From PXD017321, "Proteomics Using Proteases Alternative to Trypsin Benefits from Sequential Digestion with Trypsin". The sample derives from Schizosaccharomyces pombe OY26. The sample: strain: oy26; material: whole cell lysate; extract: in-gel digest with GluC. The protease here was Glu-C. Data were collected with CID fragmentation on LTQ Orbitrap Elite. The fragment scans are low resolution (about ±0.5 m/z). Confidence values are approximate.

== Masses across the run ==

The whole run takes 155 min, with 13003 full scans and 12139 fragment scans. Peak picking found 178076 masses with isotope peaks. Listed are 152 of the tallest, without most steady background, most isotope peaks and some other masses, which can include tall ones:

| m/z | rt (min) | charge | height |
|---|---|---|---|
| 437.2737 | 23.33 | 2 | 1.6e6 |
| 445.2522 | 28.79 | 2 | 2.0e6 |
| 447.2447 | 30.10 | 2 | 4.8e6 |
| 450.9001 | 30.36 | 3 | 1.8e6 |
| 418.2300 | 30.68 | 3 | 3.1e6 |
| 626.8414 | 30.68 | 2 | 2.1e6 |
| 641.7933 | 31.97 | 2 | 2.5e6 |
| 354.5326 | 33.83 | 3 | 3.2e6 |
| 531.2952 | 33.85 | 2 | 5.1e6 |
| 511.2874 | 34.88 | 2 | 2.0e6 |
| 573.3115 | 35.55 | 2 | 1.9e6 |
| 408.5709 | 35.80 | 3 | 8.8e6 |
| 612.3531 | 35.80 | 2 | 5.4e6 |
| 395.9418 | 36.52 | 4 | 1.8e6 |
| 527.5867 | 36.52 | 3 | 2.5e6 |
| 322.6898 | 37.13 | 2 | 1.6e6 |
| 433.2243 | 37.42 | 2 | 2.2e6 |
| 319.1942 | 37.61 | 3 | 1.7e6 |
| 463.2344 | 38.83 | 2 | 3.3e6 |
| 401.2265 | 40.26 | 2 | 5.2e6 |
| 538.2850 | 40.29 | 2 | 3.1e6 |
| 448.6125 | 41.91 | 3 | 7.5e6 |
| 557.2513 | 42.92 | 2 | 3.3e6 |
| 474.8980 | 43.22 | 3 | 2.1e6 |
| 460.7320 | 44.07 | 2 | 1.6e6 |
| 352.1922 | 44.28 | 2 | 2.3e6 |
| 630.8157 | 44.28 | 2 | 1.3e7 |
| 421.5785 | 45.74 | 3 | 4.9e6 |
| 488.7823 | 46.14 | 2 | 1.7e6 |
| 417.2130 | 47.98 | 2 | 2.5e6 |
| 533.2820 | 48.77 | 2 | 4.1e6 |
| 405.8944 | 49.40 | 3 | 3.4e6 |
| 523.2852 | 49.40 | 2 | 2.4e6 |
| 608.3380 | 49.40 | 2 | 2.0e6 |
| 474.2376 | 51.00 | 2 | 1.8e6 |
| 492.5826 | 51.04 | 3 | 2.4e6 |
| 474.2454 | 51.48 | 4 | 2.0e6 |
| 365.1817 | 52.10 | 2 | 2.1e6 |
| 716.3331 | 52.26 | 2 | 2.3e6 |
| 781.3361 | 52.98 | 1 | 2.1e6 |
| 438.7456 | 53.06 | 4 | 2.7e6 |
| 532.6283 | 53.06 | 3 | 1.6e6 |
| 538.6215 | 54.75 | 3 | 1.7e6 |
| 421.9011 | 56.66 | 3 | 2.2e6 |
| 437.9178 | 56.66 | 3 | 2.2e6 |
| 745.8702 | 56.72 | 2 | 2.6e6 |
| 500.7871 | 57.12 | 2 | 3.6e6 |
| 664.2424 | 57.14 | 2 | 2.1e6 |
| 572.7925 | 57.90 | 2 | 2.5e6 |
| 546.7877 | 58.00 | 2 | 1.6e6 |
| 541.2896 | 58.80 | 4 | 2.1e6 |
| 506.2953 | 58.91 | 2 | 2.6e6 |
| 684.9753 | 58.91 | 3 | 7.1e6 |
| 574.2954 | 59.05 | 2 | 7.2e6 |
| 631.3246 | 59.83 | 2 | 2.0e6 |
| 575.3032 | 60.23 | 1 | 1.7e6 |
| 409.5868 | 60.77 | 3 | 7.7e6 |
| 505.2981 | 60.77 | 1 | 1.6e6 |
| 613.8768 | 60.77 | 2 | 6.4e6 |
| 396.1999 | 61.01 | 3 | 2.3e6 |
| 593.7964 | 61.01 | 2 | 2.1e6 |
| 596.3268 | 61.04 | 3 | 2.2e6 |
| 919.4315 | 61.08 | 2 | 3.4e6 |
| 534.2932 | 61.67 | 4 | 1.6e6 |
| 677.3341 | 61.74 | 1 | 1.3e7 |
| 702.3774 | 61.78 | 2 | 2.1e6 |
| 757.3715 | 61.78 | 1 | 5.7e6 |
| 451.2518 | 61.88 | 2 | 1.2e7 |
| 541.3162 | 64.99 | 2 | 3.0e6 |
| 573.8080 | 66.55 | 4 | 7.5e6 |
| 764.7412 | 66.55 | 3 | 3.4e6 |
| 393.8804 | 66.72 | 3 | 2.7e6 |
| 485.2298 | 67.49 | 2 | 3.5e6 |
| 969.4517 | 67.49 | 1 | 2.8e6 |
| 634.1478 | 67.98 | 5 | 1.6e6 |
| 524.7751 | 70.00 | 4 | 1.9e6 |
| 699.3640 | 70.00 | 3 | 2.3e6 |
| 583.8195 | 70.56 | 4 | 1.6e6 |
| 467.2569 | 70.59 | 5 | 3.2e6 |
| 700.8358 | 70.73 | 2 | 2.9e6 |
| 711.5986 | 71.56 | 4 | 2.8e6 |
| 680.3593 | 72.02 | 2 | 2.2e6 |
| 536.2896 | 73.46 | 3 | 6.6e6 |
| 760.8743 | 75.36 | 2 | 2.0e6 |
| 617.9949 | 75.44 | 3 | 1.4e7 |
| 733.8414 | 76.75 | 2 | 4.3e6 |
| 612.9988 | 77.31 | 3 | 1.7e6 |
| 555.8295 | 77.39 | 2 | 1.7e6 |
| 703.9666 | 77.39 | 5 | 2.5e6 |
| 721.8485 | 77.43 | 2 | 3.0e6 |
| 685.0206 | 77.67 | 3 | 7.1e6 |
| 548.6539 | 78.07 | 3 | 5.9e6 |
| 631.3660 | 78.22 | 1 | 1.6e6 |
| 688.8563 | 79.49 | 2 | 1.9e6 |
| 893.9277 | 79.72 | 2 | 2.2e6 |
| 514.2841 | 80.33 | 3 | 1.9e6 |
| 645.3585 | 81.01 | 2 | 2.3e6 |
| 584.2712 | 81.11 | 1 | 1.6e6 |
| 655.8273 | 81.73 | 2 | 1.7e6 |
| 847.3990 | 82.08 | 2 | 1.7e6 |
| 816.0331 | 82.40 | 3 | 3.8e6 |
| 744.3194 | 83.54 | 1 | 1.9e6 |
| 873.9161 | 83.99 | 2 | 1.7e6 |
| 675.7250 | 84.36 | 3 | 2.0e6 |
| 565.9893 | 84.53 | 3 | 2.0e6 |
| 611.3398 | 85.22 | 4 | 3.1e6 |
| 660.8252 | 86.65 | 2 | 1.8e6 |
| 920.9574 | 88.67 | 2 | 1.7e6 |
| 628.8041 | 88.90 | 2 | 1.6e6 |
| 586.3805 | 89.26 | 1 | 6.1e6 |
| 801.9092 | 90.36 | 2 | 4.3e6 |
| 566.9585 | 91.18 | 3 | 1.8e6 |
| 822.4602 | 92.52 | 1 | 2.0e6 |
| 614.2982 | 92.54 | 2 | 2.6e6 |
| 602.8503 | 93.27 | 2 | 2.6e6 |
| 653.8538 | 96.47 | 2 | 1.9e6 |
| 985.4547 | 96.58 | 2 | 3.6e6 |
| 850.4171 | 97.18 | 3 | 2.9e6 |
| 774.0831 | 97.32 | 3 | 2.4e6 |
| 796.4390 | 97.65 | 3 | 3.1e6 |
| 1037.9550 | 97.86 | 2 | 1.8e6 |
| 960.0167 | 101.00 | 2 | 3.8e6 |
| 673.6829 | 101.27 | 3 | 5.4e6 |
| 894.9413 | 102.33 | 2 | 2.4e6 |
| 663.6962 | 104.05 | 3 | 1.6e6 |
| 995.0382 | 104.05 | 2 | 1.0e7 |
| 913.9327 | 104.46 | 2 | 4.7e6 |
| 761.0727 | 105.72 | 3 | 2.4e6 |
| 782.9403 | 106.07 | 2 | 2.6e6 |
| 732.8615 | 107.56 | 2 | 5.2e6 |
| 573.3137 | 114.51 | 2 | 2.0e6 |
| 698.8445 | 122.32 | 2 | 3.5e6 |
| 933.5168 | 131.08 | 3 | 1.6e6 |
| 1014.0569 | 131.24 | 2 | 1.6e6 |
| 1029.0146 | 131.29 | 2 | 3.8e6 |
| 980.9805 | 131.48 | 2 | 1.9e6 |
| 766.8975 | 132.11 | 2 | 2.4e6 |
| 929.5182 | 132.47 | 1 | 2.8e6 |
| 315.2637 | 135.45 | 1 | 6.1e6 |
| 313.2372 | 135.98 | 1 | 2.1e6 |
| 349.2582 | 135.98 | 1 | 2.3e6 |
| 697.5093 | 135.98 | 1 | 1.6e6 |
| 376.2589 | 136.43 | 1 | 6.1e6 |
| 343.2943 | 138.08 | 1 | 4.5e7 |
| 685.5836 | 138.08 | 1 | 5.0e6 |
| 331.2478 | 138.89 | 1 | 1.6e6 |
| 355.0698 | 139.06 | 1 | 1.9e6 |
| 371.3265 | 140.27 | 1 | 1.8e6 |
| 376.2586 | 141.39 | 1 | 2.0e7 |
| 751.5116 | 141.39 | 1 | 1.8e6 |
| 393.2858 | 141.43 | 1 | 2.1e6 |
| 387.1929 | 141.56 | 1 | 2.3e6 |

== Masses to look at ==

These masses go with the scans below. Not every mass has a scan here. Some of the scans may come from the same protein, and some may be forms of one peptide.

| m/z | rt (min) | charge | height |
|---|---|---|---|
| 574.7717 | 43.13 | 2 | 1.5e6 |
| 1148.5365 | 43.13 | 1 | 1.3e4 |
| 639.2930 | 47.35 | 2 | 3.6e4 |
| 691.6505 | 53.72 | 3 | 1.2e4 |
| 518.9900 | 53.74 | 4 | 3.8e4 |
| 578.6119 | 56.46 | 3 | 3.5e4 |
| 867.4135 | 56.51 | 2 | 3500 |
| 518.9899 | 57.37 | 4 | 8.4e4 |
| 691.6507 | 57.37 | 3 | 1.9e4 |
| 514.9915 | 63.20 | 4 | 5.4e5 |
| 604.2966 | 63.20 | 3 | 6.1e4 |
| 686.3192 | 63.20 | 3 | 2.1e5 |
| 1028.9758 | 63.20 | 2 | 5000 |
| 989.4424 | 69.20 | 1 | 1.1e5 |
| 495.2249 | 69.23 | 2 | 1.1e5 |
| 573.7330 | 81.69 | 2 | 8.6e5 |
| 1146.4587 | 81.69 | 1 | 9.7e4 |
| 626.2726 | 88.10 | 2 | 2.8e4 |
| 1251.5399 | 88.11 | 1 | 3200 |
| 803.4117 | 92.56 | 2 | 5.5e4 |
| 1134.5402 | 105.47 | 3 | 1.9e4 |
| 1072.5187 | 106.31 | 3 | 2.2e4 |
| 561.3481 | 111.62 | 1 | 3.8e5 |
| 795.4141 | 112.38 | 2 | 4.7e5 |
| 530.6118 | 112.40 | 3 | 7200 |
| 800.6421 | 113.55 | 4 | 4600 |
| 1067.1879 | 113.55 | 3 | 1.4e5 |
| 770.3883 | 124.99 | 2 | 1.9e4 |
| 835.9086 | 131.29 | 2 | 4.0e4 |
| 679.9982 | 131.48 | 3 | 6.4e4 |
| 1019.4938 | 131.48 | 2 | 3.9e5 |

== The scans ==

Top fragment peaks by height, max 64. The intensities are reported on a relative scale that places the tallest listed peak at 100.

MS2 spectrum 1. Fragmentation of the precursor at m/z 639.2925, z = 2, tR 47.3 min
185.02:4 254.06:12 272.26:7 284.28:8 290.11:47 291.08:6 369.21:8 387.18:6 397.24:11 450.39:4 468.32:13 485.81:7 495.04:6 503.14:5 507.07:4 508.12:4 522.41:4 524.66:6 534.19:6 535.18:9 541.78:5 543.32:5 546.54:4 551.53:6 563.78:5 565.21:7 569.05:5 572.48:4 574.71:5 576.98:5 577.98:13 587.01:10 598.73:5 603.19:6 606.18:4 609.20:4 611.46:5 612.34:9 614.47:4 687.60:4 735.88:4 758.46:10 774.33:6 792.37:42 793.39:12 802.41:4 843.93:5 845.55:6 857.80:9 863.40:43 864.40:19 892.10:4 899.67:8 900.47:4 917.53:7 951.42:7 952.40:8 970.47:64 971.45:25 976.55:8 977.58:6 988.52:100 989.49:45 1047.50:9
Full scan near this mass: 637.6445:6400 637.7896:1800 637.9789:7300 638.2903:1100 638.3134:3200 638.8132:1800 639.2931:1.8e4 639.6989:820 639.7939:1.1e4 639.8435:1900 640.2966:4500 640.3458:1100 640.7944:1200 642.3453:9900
Annotation:
ion	m/z
y3	290.11
y7	792.37
y8	863.40
y9	976.55
y10	1047.50
b7	802.41
b8	917.53
b9	988.52
b11 2+	587.01
b3-H2O	284.28
b4-H2O	397.24
b5-H2O	468.32
b9-H2O	970.47
b11-H2O 2+	577.98
a4	387.18
y7 iso1	793.39
y8 iso1	864.40
y9 iso1	977.58
b9 iso1	989.49
Candidates:
  ETALAC[Carbamidomethyl]RDAPSS [99%]

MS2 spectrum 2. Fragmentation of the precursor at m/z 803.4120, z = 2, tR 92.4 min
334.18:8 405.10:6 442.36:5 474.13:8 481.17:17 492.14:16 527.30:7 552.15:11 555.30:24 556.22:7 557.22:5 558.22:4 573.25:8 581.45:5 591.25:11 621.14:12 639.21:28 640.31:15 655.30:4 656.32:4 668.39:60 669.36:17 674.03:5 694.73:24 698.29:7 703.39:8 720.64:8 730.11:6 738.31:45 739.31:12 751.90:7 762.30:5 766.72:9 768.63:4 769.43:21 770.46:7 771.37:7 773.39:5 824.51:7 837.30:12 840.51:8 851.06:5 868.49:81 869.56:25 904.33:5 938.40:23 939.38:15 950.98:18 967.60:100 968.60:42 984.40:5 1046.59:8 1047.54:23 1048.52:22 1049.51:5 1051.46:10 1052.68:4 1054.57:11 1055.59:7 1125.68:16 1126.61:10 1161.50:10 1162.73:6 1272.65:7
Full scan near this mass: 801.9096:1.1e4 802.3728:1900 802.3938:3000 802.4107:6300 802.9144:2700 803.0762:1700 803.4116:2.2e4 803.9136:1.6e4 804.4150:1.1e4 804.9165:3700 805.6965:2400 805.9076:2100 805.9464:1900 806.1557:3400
Annotation:
ion	m/z
y3	334.18
y4	481.17
y5	552.15
y6	639.21
y7	738.31
y8	837.30
y9	938.40
y10	1051.46
b4	442.36
b5	555.30
b6	668.39
b7	769.43
b8	868.49
b9	967.60
b10	1054.57
b11	1125.68
b12	1272.65
y6-H2O	621.14
a5	527.30
a8	840.51
b5 iso1	556.22
y6 iso1	640.31
b6 iso1	669.36
y7 iso1	739.31
b7 iso1	770.46
b8 iso1	869.56
y9 iso1	939.38
b9 iso1	968.60
b10 iso1	1055.59
b11 iso1	1126.61
Candidates:
  GRDLIITVVSAM[Oxidation]GEE [99%]

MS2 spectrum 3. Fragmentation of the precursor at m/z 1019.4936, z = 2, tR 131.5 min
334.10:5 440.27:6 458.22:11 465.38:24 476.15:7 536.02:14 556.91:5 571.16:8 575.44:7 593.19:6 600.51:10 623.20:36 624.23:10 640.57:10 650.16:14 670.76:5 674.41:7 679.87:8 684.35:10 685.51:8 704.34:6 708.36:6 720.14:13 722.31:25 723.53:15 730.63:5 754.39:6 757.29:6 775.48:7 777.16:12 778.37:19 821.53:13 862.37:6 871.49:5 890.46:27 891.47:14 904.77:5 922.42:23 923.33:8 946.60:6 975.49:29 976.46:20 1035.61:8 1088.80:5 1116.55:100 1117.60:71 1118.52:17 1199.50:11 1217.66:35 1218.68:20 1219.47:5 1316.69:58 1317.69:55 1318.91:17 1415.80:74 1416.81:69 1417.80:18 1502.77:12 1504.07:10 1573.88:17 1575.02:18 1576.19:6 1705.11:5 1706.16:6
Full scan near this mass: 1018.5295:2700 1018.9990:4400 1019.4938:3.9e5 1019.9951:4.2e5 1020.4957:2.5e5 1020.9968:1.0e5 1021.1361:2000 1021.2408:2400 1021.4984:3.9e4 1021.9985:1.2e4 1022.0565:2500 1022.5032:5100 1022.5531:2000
Annotation:
ion	m/z
y3	334.10
y6	623.20
y7	722.31
y8	821.53
y9	922.42
y10	1035.61
b8	890.46
b10	1116.55
b11	1217.66
b12	1316.69
b13	1415.80
b13 2+	708.36
b14	1502.77
b15	1573.88
y7-H2O	704.34
a8	862.37
a9	975.49
y6 iso1	624.23
b8 iso1	891.47
y9 iso1	923.33
b10 iso1	1117.60
b11 iso1	1218.68
b12 iso1	1317.69
b13 iso1	1416.81
b15 iso1	1575.02
Candidates:
  GFDEGRDLIITVVSAMGEE [99%]

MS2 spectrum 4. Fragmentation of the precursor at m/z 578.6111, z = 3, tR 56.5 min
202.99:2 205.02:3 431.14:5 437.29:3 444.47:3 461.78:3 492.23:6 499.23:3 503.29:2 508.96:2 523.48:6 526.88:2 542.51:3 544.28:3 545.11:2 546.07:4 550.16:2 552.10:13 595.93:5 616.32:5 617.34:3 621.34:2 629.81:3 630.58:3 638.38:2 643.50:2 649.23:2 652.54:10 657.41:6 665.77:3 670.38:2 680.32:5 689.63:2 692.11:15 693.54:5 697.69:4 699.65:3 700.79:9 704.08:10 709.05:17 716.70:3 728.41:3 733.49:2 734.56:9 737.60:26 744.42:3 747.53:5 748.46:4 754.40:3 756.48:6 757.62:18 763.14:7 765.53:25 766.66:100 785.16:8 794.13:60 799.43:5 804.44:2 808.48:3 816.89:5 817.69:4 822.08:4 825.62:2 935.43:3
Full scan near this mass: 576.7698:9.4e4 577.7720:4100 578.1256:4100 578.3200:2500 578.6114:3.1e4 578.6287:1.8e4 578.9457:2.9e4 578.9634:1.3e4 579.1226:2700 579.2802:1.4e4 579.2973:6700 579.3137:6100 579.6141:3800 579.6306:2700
Annotation:
ion	m/z
y2	205.02
y4	431.14
y5	544.28
y7	799.43
y11 2+	629.81
y13 2+	709.05
y14 2+	766.66
y15 2+	816.89
b2	202.99
b9	935.43
b12 2+	652.54
b13 2+	700.79
b14 2+	765.53
b15 2+	794.13
y14-H2O 2+	757.62
b13-H2O 2+	692.11
b15-H2O 2+	785.16
Candidates:
  TTDGTTKDDVRLPEGE [99%]

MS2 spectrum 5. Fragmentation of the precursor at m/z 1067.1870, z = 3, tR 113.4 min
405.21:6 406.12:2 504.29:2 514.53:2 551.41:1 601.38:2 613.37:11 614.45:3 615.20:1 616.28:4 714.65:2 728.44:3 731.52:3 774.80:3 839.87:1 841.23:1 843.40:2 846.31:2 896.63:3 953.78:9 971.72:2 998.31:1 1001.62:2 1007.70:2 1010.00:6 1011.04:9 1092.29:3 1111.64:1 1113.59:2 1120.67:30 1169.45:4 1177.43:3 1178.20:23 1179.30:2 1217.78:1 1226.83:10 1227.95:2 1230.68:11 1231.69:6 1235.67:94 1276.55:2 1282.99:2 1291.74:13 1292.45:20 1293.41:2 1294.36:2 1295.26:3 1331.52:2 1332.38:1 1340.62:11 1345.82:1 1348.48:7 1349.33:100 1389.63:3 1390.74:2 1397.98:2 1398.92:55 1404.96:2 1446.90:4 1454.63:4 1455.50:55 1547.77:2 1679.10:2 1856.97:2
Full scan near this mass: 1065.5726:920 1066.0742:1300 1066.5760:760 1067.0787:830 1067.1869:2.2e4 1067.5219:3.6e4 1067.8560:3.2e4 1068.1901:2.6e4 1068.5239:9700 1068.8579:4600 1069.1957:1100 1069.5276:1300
Annotation:
ion	m/z
y5	613.37
y6	728.44
y7	843.40
y11	1230.68
y13	1446.90
y14	1547.77
y14 2+	774.80
y16 2+	896.63
y17 2+	953.78
y18 2+	1010.00
y21 2+	1177.43
y23 2+	1291.74
y24 2+	1348.48
y26 2+	1454.63
b3	405.21
b6	731.52
y24-NH3 2+	1340.62
b3 iso1	406.12
y5 iso1	614.45
y11 iso1	1231.69
Candidates:
  YQLVNIDDGYLNLMTTDGTTKDDVRLPE [99%]

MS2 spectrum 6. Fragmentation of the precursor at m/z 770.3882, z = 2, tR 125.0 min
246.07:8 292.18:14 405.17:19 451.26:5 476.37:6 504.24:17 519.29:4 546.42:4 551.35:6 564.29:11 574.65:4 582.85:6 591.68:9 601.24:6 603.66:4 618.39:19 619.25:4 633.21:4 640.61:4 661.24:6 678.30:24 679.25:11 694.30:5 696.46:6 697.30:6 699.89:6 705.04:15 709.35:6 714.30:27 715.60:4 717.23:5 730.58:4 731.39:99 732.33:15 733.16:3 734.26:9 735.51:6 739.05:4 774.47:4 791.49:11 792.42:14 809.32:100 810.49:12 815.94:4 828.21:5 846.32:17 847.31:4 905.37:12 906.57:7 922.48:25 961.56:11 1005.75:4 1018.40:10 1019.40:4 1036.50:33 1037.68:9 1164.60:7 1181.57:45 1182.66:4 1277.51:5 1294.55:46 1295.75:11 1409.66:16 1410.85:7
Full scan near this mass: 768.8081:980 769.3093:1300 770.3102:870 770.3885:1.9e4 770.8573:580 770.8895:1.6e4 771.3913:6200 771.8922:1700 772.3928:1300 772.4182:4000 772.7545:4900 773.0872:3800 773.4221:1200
Annotation:
ion	m/z
y2	246.07
y6	694.30
y7	809.32
y8	922.48
y9	1036.50
b2	292.18
b3	405.17
b4	504.24
b5	618.39
b6	731.39
b7	846.32
b8	961.56
b9	1018.40
b10	1181.57
b11	1294.55
y7-NH3	792.42
y8-NH3	905.37
b5-NH3	601.24
b6-NH3	714.30
b10-NH3	1164.60
b11-NH3	1277.51
a4	476.37
b5 iso1	619.25
b6 iso1	732.33
y7 iso1	810.49
b7 iso1	847.31
y8-NH3 iso1	906.57
y9 iso1	1037.68
b10 iso1	1182.66
b11 iso1	1295.75
Candidates:
  YQLVNIDDGYLNL [99%]

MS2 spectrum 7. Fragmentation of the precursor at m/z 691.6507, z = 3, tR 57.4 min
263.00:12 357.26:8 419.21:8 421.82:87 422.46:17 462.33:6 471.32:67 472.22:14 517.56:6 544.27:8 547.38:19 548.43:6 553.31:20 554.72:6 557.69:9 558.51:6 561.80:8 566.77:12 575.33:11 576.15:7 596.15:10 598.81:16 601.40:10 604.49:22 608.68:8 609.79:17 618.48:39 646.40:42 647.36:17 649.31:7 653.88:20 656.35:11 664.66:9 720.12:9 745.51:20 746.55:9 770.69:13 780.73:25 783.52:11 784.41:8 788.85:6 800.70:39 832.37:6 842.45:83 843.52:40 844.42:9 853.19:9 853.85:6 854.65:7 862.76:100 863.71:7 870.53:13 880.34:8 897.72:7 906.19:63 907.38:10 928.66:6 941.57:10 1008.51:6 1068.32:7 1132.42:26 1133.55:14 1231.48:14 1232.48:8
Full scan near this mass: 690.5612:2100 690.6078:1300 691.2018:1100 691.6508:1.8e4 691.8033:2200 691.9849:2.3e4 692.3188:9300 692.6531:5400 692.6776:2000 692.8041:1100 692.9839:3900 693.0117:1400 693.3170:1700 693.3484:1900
Annotation:
ion	m/z
y3	419.21
y4	547.38
y5	646.40
y6	745.51
y7	842.45
y7 2+	421.82
y8	941.57
y8 2+	471.32
y12 2+	720.12
y13 2+	770.69
y15 2+	862.76
y15 3+	575.33
b10	1132.42
b10 2+	566.77
b11	1231.48
b12 2+	664.66
b10-H2O 2+	557.69
y2 or b2	263.00
y16 3+ or b16 3+	604.49
y16 2+ or b16 2+	906.19
y4 iso1	548.43
y5 iso1	647.36
y6 iso1	746.55
y7 iso1	843.52
b10 iso1	1133.55
b11 iso1	1232.48
Candidates:
  DM[Oxidation]SPSTHNMDVPVVKRDE [99%]

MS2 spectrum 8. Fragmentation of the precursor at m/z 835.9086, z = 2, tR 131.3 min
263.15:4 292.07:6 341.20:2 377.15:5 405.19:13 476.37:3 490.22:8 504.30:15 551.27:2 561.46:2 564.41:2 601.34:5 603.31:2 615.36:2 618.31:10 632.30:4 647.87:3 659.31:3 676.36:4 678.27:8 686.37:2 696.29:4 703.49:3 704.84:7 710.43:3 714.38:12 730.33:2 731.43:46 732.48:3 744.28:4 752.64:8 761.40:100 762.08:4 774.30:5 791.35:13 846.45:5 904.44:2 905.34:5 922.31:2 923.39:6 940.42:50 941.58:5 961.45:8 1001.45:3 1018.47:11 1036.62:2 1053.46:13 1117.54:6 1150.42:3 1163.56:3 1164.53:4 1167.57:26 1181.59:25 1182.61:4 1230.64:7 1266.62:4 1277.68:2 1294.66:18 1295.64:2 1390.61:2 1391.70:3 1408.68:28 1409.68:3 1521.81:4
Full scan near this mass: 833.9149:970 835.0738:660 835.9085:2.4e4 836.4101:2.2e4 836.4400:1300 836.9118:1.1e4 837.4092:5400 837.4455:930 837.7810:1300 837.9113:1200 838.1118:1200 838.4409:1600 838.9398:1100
Relative to scan 6, this peptide measures about 131.04 Da heavier. Recurring here: that scan's b4, b5, b6, b7, b8, b9, b10 and b11. Shifted by that mass: scan 6's y7 to 940.42 (y8 here), y8 to 1053.46 (y9 here), y9 to 1167.57 (y10 here).
Annotation:
ion	m/z
y2	263.15
y4	490.22
y6	710.43
y8	940.42
y9	1053.46
y10	1167.57
b2	292.07
b3	405.19
b4	504.30
b5	618.31
b6	731.43
b7	846.45
b8	961.45
b9	1018.47
b10	1181.59
b11	1294.66
b12	1408.68
b13	1521.81
y8-H2O	922.31
y8-NH3	923.39
y10-NH3	1150.42
b5-NH3	601.34
b6-NH3	714.38
b9-NH3	1001.45
b10-H2O	1163.56
b10-NH3	1164.53
b11-NH3	1277.68
b12-H2O	1390.61
b12-NH3	1391.70
a4	476.37
a6	703.49
b6 iso1	732.48
y8 iso1	941.58
b10 iso1	1182.61
b11 iso1	1295.64
b12 iso1	1409.68
Candidates:
  YQLVNIDDGYLNLM [99%]

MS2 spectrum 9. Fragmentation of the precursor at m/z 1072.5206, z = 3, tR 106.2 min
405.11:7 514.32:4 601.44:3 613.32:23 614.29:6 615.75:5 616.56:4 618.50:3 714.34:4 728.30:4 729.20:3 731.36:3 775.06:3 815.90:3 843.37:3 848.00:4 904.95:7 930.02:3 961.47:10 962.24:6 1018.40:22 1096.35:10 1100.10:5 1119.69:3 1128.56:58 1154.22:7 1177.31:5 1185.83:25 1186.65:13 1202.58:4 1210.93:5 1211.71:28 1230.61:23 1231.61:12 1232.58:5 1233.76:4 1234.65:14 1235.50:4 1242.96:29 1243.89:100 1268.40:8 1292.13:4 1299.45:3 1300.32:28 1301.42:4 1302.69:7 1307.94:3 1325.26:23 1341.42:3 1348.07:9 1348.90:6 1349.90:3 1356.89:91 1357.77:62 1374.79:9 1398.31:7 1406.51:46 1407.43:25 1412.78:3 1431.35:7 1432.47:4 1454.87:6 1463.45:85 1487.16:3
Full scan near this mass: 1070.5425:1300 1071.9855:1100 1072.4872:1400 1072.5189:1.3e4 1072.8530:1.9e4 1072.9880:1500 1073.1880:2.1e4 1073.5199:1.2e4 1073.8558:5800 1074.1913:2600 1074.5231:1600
Against scan 5, the neutral mass is about 16.00 Da heavier. Recurring here: scan 5's b3, b6, y5, y6, y7 and y11. Moved by the same mass, divided by the ion's charge: scan 5's y21 2+ to 1185.83, y24 2+ to 1356.89.
Annotation:
ion	m/z
y4	514.32
y5	613.32
y6	728.30
y7	843.37
y11	1230.61
y11 2+	615.75
y15 2+	848.00
y21 2+	1185.83
y22 2+	1242.96
y24 2+	1356.89
y25 2+	1406.51
b3	405.11
b6	731.36
b6-NH3	714.34
b8 or y17 2+	961.47
b9 or y27 3+	1018.40
y24-NH3 2+ or y24-H2O 2+	1348.07
y5 iso1	614.29
y11 iso1	1231.61
Candidates:
  YQLVNIDDGYLNLM[Oxidation]TTDGTTKDDVRLPE [90%]

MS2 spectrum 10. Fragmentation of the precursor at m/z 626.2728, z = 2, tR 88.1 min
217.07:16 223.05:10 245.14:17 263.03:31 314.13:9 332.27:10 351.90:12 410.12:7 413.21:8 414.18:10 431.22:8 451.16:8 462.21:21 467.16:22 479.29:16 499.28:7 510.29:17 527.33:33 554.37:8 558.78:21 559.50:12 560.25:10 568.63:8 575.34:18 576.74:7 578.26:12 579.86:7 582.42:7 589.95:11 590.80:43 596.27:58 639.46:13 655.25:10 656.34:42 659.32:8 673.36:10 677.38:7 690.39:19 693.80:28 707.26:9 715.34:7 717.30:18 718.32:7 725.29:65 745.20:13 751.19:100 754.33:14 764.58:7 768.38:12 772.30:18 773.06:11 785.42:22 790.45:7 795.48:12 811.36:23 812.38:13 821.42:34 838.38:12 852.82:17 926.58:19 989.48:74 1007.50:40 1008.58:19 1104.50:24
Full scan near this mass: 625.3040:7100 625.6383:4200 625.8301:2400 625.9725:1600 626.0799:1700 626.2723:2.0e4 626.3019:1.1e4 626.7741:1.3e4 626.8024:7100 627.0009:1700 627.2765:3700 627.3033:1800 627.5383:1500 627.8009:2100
Annotation:
ion	m/z
y2	263.03
y3	410.12
y4	467.16
y5	596.27
y6	725.29
y7	838.38
b4	414.18
b5	527.33
b6	656.34
b7	785.42
b9	989.48
b10	1104.50
y2-H2O	245.14
y5-H2O	578.26
y6-H2O	707.26
b5-NH3	510.29
b7-NH3	768.38
a5	499.28
Candidates:
  LGNEIEEGFDE [99%]

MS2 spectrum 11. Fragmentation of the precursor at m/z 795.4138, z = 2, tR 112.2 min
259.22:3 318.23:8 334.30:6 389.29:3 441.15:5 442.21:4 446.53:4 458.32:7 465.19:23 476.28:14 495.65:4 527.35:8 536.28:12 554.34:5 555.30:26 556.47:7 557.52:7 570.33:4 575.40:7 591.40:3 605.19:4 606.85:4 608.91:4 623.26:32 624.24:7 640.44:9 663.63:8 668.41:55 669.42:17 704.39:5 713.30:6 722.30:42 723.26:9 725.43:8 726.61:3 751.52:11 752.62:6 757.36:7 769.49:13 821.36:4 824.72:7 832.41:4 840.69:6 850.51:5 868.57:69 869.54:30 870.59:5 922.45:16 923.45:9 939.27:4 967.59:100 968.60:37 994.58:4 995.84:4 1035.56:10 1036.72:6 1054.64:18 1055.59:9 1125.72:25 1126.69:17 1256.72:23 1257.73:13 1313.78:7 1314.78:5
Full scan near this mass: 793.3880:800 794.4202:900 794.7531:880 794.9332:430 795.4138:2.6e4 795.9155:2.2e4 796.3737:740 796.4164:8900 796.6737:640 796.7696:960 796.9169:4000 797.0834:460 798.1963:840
Relative to scan 2, the neutral mass is about 16.00 Da lighter. Shared peaks include scan 2's b5, b6, b7, b8, b9, b10, b11 and y3. Shifted by that mass: that scan's b12 to 1256.72, y4 to 465.19, y5 to 536.28, y6 to 623.26, y7 to 722.30.
Annotation:
ion	m/z
y3	334.30
y4	465.19
y5	536.28
y6	623.26
y7	722.30
y8	821.36
y9	922.45
y10	1035.56
b5	555.30
b6	668.41
b7	769.49
b8	868.57
b9	967.59
b10	1054.64
b11	1125.72
b12	1256.72
b13	1313.78
y6-H2O	605.19
y7-H2O	704.39
b7-H2O	751.52
b8-H2O	850.51
a5	527.35
a6	640.44
b5 iso1	556.47
y6 iso1	624.24
b6 iso1	669.42
y7 iso1	723.26
b7-H2O iso1	752.62
b8 iso1	869.54
y9 iso1	923.45
b9 iso1	968.60
b10 iso1	1055.59
b11 iso1	1126.69
b12 iso1	1257.73
b13 iso1	1314.78
Candidates:
  GRDLIITVVSAMGEE [99%]

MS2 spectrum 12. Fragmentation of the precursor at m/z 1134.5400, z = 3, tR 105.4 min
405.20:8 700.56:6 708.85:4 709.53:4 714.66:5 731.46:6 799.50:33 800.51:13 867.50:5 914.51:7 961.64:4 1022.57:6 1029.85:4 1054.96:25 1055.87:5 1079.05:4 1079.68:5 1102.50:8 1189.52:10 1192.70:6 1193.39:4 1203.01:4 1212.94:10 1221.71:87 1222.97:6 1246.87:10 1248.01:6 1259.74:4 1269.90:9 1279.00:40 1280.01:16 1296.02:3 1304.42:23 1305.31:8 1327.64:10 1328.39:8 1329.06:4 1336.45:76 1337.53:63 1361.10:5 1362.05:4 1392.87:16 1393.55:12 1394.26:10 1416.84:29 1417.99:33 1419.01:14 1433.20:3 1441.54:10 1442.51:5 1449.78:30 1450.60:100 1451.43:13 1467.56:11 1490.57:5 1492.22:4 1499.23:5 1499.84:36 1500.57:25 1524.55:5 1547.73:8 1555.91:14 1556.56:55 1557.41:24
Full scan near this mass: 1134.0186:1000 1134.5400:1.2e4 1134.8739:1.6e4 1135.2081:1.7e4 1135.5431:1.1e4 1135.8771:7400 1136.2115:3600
Compared with scan 9, the neutral mass is about 186.06 Da heavier. Shared peaks include scan 9's b3 and b6. Shifted by that mass, divided by the ion's charge: scan 9's y4 to 700.56 (y6 here), y5 to 799.50 (y7 here), y6 to 914.51 (y8 here), y11 to 1416.84 (y13 here), y11 2+ to 708.85 (y13 2+ here).
Annotation:
ion	m/z
y6	700.56
y7	799.50
y8	914.51
y13	1416.84
y13 2+	708.85
y16 2+	867.50
y19 2+	1054.96
y21 2+	1192.70
y23 2+	1279.00
y24 2+	1336.45
y25 2+	1392.87
y26 2+	1449.78
y27 2+	1499.23
y28 2+	1555.91
b3	405.20
b6	731.46
b8	961.64
y20-NH3 2+ or y20-H2O 2+	1102.50
y23-H2O 2+ or y23-NH3 2+	1269.90
y7 iso1	800.51
Candidates:
  YQLVNIDDGYLNLM[Oxidation]TTDGTTKDDVRLPEGE [99%]

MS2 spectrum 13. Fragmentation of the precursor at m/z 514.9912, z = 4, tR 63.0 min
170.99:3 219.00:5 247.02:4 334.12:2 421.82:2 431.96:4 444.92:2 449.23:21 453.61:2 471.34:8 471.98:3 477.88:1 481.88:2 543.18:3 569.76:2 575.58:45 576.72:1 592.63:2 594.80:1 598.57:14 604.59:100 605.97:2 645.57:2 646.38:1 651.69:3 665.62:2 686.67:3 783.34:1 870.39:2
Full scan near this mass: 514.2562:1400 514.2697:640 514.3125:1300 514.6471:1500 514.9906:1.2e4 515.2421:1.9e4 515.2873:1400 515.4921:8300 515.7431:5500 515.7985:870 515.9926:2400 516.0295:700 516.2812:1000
Relative to scan 7, the neutral mass is about 15.99 Da lighter. The peaks in common include scan 7's y7 2+, y8 2+ and y15 3+.
Annotation:
ion	m/z
y7 2+	421.82
y8 2+	471.34
y11 2+	651.69
y14 3+	543.18
y15 3+	575.58
y16 3+	604.59
b2	247.02
b8	870.39
y16-H2O 3+	598.57
a2	219.00
Candidates:
  DMSPSTHNMDVPVVKRDE [99%]

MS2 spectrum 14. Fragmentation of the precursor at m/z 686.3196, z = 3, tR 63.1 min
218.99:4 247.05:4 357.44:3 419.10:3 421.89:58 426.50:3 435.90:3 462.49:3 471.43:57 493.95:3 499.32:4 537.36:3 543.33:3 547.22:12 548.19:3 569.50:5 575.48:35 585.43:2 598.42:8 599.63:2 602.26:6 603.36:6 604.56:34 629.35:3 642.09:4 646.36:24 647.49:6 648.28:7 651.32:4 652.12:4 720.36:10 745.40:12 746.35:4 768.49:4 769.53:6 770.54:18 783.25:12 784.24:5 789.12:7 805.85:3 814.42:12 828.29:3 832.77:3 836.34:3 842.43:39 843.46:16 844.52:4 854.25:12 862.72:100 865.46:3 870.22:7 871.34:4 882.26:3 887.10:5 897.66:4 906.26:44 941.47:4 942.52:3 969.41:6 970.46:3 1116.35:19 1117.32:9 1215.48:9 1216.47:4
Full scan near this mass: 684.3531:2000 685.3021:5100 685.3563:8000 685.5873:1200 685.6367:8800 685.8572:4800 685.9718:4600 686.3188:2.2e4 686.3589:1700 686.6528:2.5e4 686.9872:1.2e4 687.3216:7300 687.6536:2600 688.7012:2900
The same neutral mass as scan 13, in a different charge state and at about the same time. Recurring here: that scan's b2, b8, y7 2+, y8 2+, y11 2+, y15 3+ and y16 3+.
Annotation:
ion	m/z
y3	419.10
y4	547.22
y5	646.36
y6	745.40
y7	842.43
y7 2+	421.89
y8	941.47
y8 2+	471.43
y11 2+	651.32
y13 2+	770.54
y15 2+	862.72
y15 3+	575.48
y16 2+	906.26
y16 3+	604.56
b2	247.05
b8	870.22
b10	1116.35
b11	1215.48
a2	218.99
y4 iso1	548.19
y5 iso1	647.49
y6 iso1	746.35
y7 iso1	843.46
b8 iso1	871.34
y8 iso1	942.52
b10 iso1	1117.32
b11 iso1	1216.47
Candidates:
  DMSPSTHNMDVPVVKRDE [99%]

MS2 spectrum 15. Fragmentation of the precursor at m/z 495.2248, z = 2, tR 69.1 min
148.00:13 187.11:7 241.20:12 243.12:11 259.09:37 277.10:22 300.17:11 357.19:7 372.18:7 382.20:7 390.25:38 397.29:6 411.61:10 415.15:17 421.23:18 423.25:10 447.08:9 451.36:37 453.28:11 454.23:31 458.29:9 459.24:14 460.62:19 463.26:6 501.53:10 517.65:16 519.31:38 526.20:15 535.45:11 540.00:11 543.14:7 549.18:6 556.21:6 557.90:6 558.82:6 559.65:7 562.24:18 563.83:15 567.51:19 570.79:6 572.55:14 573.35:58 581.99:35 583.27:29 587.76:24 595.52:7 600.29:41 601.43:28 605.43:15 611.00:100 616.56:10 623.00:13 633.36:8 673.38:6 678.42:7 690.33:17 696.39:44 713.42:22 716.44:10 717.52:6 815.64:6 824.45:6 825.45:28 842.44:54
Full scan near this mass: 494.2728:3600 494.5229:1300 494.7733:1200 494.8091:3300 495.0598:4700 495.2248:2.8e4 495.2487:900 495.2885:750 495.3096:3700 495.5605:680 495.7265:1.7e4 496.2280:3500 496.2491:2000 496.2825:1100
Annotation:
ion	m/z
y1	148.00
y2	277.10
y3	390.25
y4	519.31
y5	633.36
y6	690.33
b2	187.11
b3	300.17
b4	357.19
b6	600.29
b7	713.42
b8	842.44
y2-H2O	259.09
y3-H2O	372.18
y6-NH3	673.38
b5-H2O	453.28
b5-NH3	454.23
b6-NH3	583.27
b7-NH3	696.39
b8-H2O	824.45
b8-NH3	825.45
Candidates:
  GELGNEIEE [99%]

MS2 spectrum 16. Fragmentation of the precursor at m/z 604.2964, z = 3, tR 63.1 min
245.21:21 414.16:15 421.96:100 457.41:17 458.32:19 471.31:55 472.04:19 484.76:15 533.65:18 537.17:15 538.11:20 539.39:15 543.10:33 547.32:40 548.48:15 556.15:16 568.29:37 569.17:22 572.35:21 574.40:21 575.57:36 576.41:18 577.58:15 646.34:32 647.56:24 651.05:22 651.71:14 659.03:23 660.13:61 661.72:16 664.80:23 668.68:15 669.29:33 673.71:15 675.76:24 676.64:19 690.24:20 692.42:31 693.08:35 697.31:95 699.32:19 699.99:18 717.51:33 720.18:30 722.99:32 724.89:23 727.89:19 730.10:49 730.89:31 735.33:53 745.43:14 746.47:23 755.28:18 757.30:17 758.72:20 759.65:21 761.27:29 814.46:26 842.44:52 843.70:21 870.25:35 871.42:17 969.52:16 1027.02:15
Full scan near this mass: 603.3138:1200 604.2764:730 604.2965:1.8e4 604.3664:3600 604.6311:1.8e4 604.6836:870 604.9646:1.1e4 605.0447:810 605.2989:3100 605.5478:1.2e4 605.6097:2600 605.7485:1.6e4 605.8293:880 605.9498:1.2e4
Relative to scan 13, this peptide measures about 246.07 Da lighter. The two peak together, so the shorter may have broken off the longer in the ion source. Recurring here: scan 13's y7 2+, y8 2+, y11 2+, y14 3+ and y15 3+.
Annotation:
ion	m/z
y4	547.32
y5	646.34
y6	745.43
y7	842.44
y7 2+	421.96
y8 2+	471.31
y11 2+	651.71
y12 2+	720.18
y14 3+	543.10
y15 3+	575.57
b7	755.28
b8	870.25
b9	969.52
b10 2+	533.65
b13 2+	697.31
b11-H2O 2+	574.40
y4 iso1	548.48
b8 iso1	871.42
Candidates:
  SPSTHNMDVPVVKRDE [99%]

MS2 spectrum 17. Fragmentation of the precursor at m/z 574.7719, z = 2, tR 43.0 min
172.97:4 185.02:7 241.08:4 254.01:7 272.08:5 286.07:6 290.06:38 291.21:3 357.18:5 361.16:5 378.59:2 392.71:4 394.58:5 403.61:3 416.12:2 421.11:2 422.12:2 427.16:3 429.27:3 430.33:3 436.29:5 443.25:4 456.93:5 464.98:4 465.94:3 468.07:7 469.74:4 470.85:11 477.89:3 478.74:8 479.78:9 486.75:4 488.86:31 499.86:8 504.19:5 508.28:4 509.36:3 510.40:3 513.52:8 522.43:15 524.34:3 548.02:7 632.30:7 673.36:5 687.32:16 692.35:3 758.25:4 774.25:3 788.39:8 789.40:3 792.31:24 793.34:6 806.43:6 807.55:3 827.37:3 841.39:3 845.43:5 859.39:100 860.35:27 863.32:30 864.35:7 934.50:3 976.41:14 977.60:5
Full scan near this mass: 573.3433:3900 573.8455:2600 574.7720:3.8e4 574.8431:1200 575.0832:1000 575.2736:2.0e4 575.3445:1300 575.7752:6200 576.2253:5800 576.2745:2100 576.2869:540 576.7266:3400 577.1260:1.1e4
Compared with scan 1, this peptide measures about 129.04 Da lighter. Shared peaks include that scan's y3, y7, y8 and y9. Moved by the same mass, divided by the ion's charge: scan 1's b7 to 673.36 (b6 here), b8 to 788.39 (b7 here), b9 to 859.39 (b8 here), b11 2+ to 522.43 (b10 2+ here).
Annotation:
ion	m/z
y3	290.06
y4	361.16
y6	632.30
y7	792.31
y8	863.32
y9	976.41
y9 2+	488.86
b2	172.97
b3	286.07
b4	357.18
b6	673.36
b7	788.39
b8	859.39
b9 2+	478.74
b10 2+	522.43
y3-H2O	272.08
y7-H2O	774.25
y8-H2O	845.43
y9-H2O 2+	479.78
b8-H2O	841.39
b7 iso1	789.40
y7 iso1	793.34
b8 iso1	860.35
y8 iso1	864.35
y9 iso1	977.60
Candidates:
  TALAC[Carbamidomethyl]RDAPSS [99%]

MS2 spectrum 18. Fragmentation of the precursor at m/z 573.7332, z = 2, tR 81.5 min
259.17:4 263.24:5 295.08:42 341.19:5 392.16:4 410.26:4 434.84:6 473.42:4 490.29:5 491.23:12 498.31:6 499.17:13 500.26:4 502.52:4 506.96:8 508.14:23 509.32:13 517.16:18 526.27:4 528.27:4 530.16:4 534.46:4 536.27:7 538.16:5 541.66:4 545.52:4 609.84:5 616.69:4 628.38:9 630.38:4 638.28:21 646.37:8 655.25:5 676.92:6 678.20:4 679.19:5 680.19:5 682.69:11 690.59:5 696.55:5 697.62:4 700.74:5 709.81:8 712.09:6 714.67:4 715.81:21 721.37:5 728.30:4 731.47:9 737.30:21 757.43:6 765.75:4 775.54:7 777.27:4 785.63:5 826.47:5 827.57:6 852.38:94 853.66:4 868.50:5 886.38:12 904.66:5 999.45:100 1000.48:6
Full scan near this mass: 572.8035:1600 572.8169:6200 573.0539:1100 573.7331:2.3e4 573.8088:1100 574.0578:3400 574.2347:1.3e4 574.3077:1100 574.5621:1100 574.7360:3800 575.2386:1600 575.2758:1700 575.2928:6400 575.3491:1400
Annotation:
ion	m/z
y2	295.08
y3	410.26
y5	646.37
y8 2+	517.16
b5	638.28
b6	737.30
b7	852.38
b8	999.45
y3-H2O	392.16
y4-H2O	491.23
y5-H2O	628.38
y6-H2O	757.43
y7-H2O	886.38
b8 iso1	1000.48
Candidates:
  [Acetyl]-AEEEHVDFE [99%]

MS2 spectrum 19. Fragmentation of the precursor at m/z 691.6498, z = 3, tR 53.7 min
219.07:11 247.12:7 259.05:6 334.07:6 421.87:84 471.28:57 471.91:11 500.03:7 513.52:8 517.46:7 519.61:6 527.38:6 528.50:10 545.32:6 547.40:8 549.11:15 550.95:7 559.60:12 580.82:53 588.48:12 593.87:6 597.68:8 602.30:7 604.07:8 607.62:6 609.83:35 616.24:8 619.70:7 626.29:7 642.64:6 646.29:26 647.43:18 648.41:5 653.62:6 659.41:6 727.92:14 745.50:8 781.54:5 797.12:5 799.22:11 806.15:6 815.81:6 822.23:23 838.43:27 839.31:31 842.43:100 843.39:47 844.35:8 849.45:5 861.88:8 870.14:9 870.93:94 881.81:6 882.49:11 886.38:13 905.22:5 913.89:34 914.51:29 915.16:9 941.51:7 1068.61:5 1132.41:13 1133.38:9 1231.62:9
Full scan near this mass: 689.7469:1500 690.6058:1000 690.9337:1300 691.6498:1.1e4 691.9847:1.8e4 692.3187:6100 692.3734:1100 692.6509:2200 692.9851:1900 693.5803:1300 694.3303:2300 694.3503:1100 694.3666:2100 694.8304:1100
Same precursor as scan 7, but 4 min earlier. A modification may sit on another residue here, which would move the fragments between the two sites. Recurring here: that scan's b11, y4, y5, y6, y7, y7 2+, y8 and y8 2+.
Annotation:
ion	m/z
y4	547.40
y5	646.29
y6	745.50
y7	842.43
y7 2+	421.87
y8	941.51
y8 2+	471.28
y10 2+	602.30
y11 2+	659.41
y12 2+	727.92
y14 2+	822.23
y15 3+	580.82
y16 2+	913.89
y16 3+	609.83
b2	247.12
b3	334.07
b10	1132.41
b11	1231.62
b11 2+	616.24
a2	219.07
y15-NH3 2+ or y15-H2O 2+	861.88
b8 or y15 2+	870.14
y7 iso1	843.39
b10 iso1	1133.38
Candidates:
  DMSPSTHNM[Oxidation]DVPVVKRDE [98%]

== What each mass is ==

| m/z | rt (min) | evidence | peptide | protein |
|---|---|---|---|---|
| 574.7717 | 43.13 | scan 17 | TALAC[Carbamidomethyl]RDAPSS | tif51a |
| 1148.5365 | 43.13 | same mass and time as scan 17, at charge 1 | TALAC[Carbamidomethyl]RDAPSS | tif51a |
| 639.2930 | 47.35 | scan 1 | ETALAC[Carbamidomethyl]RDAPSS | tif51a |
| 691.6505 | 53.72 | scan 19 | DMSPSTHNM[Oxidation]DVPVVKRDE | tif51a (or a close relative) |
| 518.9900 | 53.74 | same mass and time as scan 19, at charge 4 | DMSPSTHNM[Oxidation]DVPVVKRDE | tif51a (or a close relative) |
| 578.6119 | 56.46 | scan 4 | TTDGTTKDDVRLPEGE | tif51a (or a close relative) |
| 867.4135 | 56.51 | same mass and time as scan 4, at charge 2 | TTDGTTKDDVRLPEGE | tif51a (or a close relative) |
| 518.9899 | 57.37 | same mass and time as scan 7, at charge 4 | DM[Oxidation]SPSTHNMDVPVVKRDE | tif51a (or a close relative) |
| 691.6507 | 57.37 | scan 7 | DM[Oxidation]SPSTHNMDVPVVKRDE | tif51a (or a close relative) |
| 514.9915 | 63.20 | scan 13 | DMSPSTHNMDVPVVKRDE | tif51a (or a close relative) |
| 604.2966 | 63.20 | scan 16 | SPSTHNMDVPVVKRDE | tif51a (or a close relative) |
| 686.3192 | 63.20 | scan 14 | DMSPSTHNMDVPVVKRDE | tif51a (or a close relative) |
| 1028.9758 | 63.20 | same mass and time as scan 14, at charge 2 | DMSPSTHNMDVPVVKRDE | tif51a (or a close relative) |
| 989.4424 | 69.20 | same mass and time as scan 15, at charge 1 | GELGNEIEE | tif51a (or a close relative) |
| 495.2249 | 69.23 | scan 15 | GELGNEIEE | tif51a (or a close relative) |
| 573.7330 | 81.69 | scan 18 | [Acetyl]-AEEEHVDFE | tif51a (or a close relative) |
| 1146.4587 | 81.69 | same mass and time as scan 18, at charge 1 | [Acetyl]-AEEEHVDFE | tif51a (or a close relative) |
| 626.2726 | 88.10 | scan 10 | LGNEIEEGFDE | tif51a |
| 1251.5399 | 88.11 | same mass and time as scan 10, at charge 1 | LGNEIEEGFDE | tif51a |
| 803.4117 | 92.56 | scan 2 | GRDLIITVVSAM[Oxidation]GEE | tif51a |
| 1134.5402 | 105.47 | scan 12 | YQLVNIDDGYLNLM[Oxidation]TTDGTTKDDVRLPEGE | tif51a (or a close relative) |
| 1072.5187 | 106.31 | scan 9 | YQLVNIDDGYLNLM[Oxidation]TTDGTTKDDVRLPE | tif51a (or a close relative) |
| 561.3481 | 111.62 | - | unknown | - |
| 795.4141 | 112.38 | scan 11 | GRDLIITVVSAMGEE | tif51a |
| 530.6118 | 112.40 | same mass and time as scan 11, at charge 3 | GRDLIITVVSAMGEE | tif51a |
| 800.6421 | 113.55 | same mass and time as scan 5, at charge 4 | YQLVNIDDGYLNLMTTDGTTKDDVRLPE | tif51a (or a close relative) |
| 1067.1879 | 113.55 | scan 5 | YQLVNIDDGYLNLMTTDGTTKDDVRLPE | tif51a (or a close relative) |
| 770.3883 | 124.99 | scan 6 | YQLVNIDDGYLNL | tif51a (or a close relative) |
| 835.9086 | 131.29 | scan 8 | YQLVNIDDGYLNLM | tif51a (or a close relative) |
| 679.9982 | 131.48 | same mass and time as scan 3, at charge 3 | GFDEGRDLIITVVSAMGEE | tif51a |
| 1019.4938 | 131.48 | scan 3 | GFDEGRDLIITVVSAMGEE | tif51a |

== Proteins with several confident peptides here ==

- Scans 1, 2, 3, 4, 5, 6, 7, 8, 9, 10, 11, 12, 13, 14, 15, 16, 17, 18 and 19: 14 peptides of Eukaryotic translation initiation factor 5A-1 (tif51a, P56289). These scans cover residues 2-10 and 73-157 of its 157 residues. 9 of the peptides could also come from a close relative.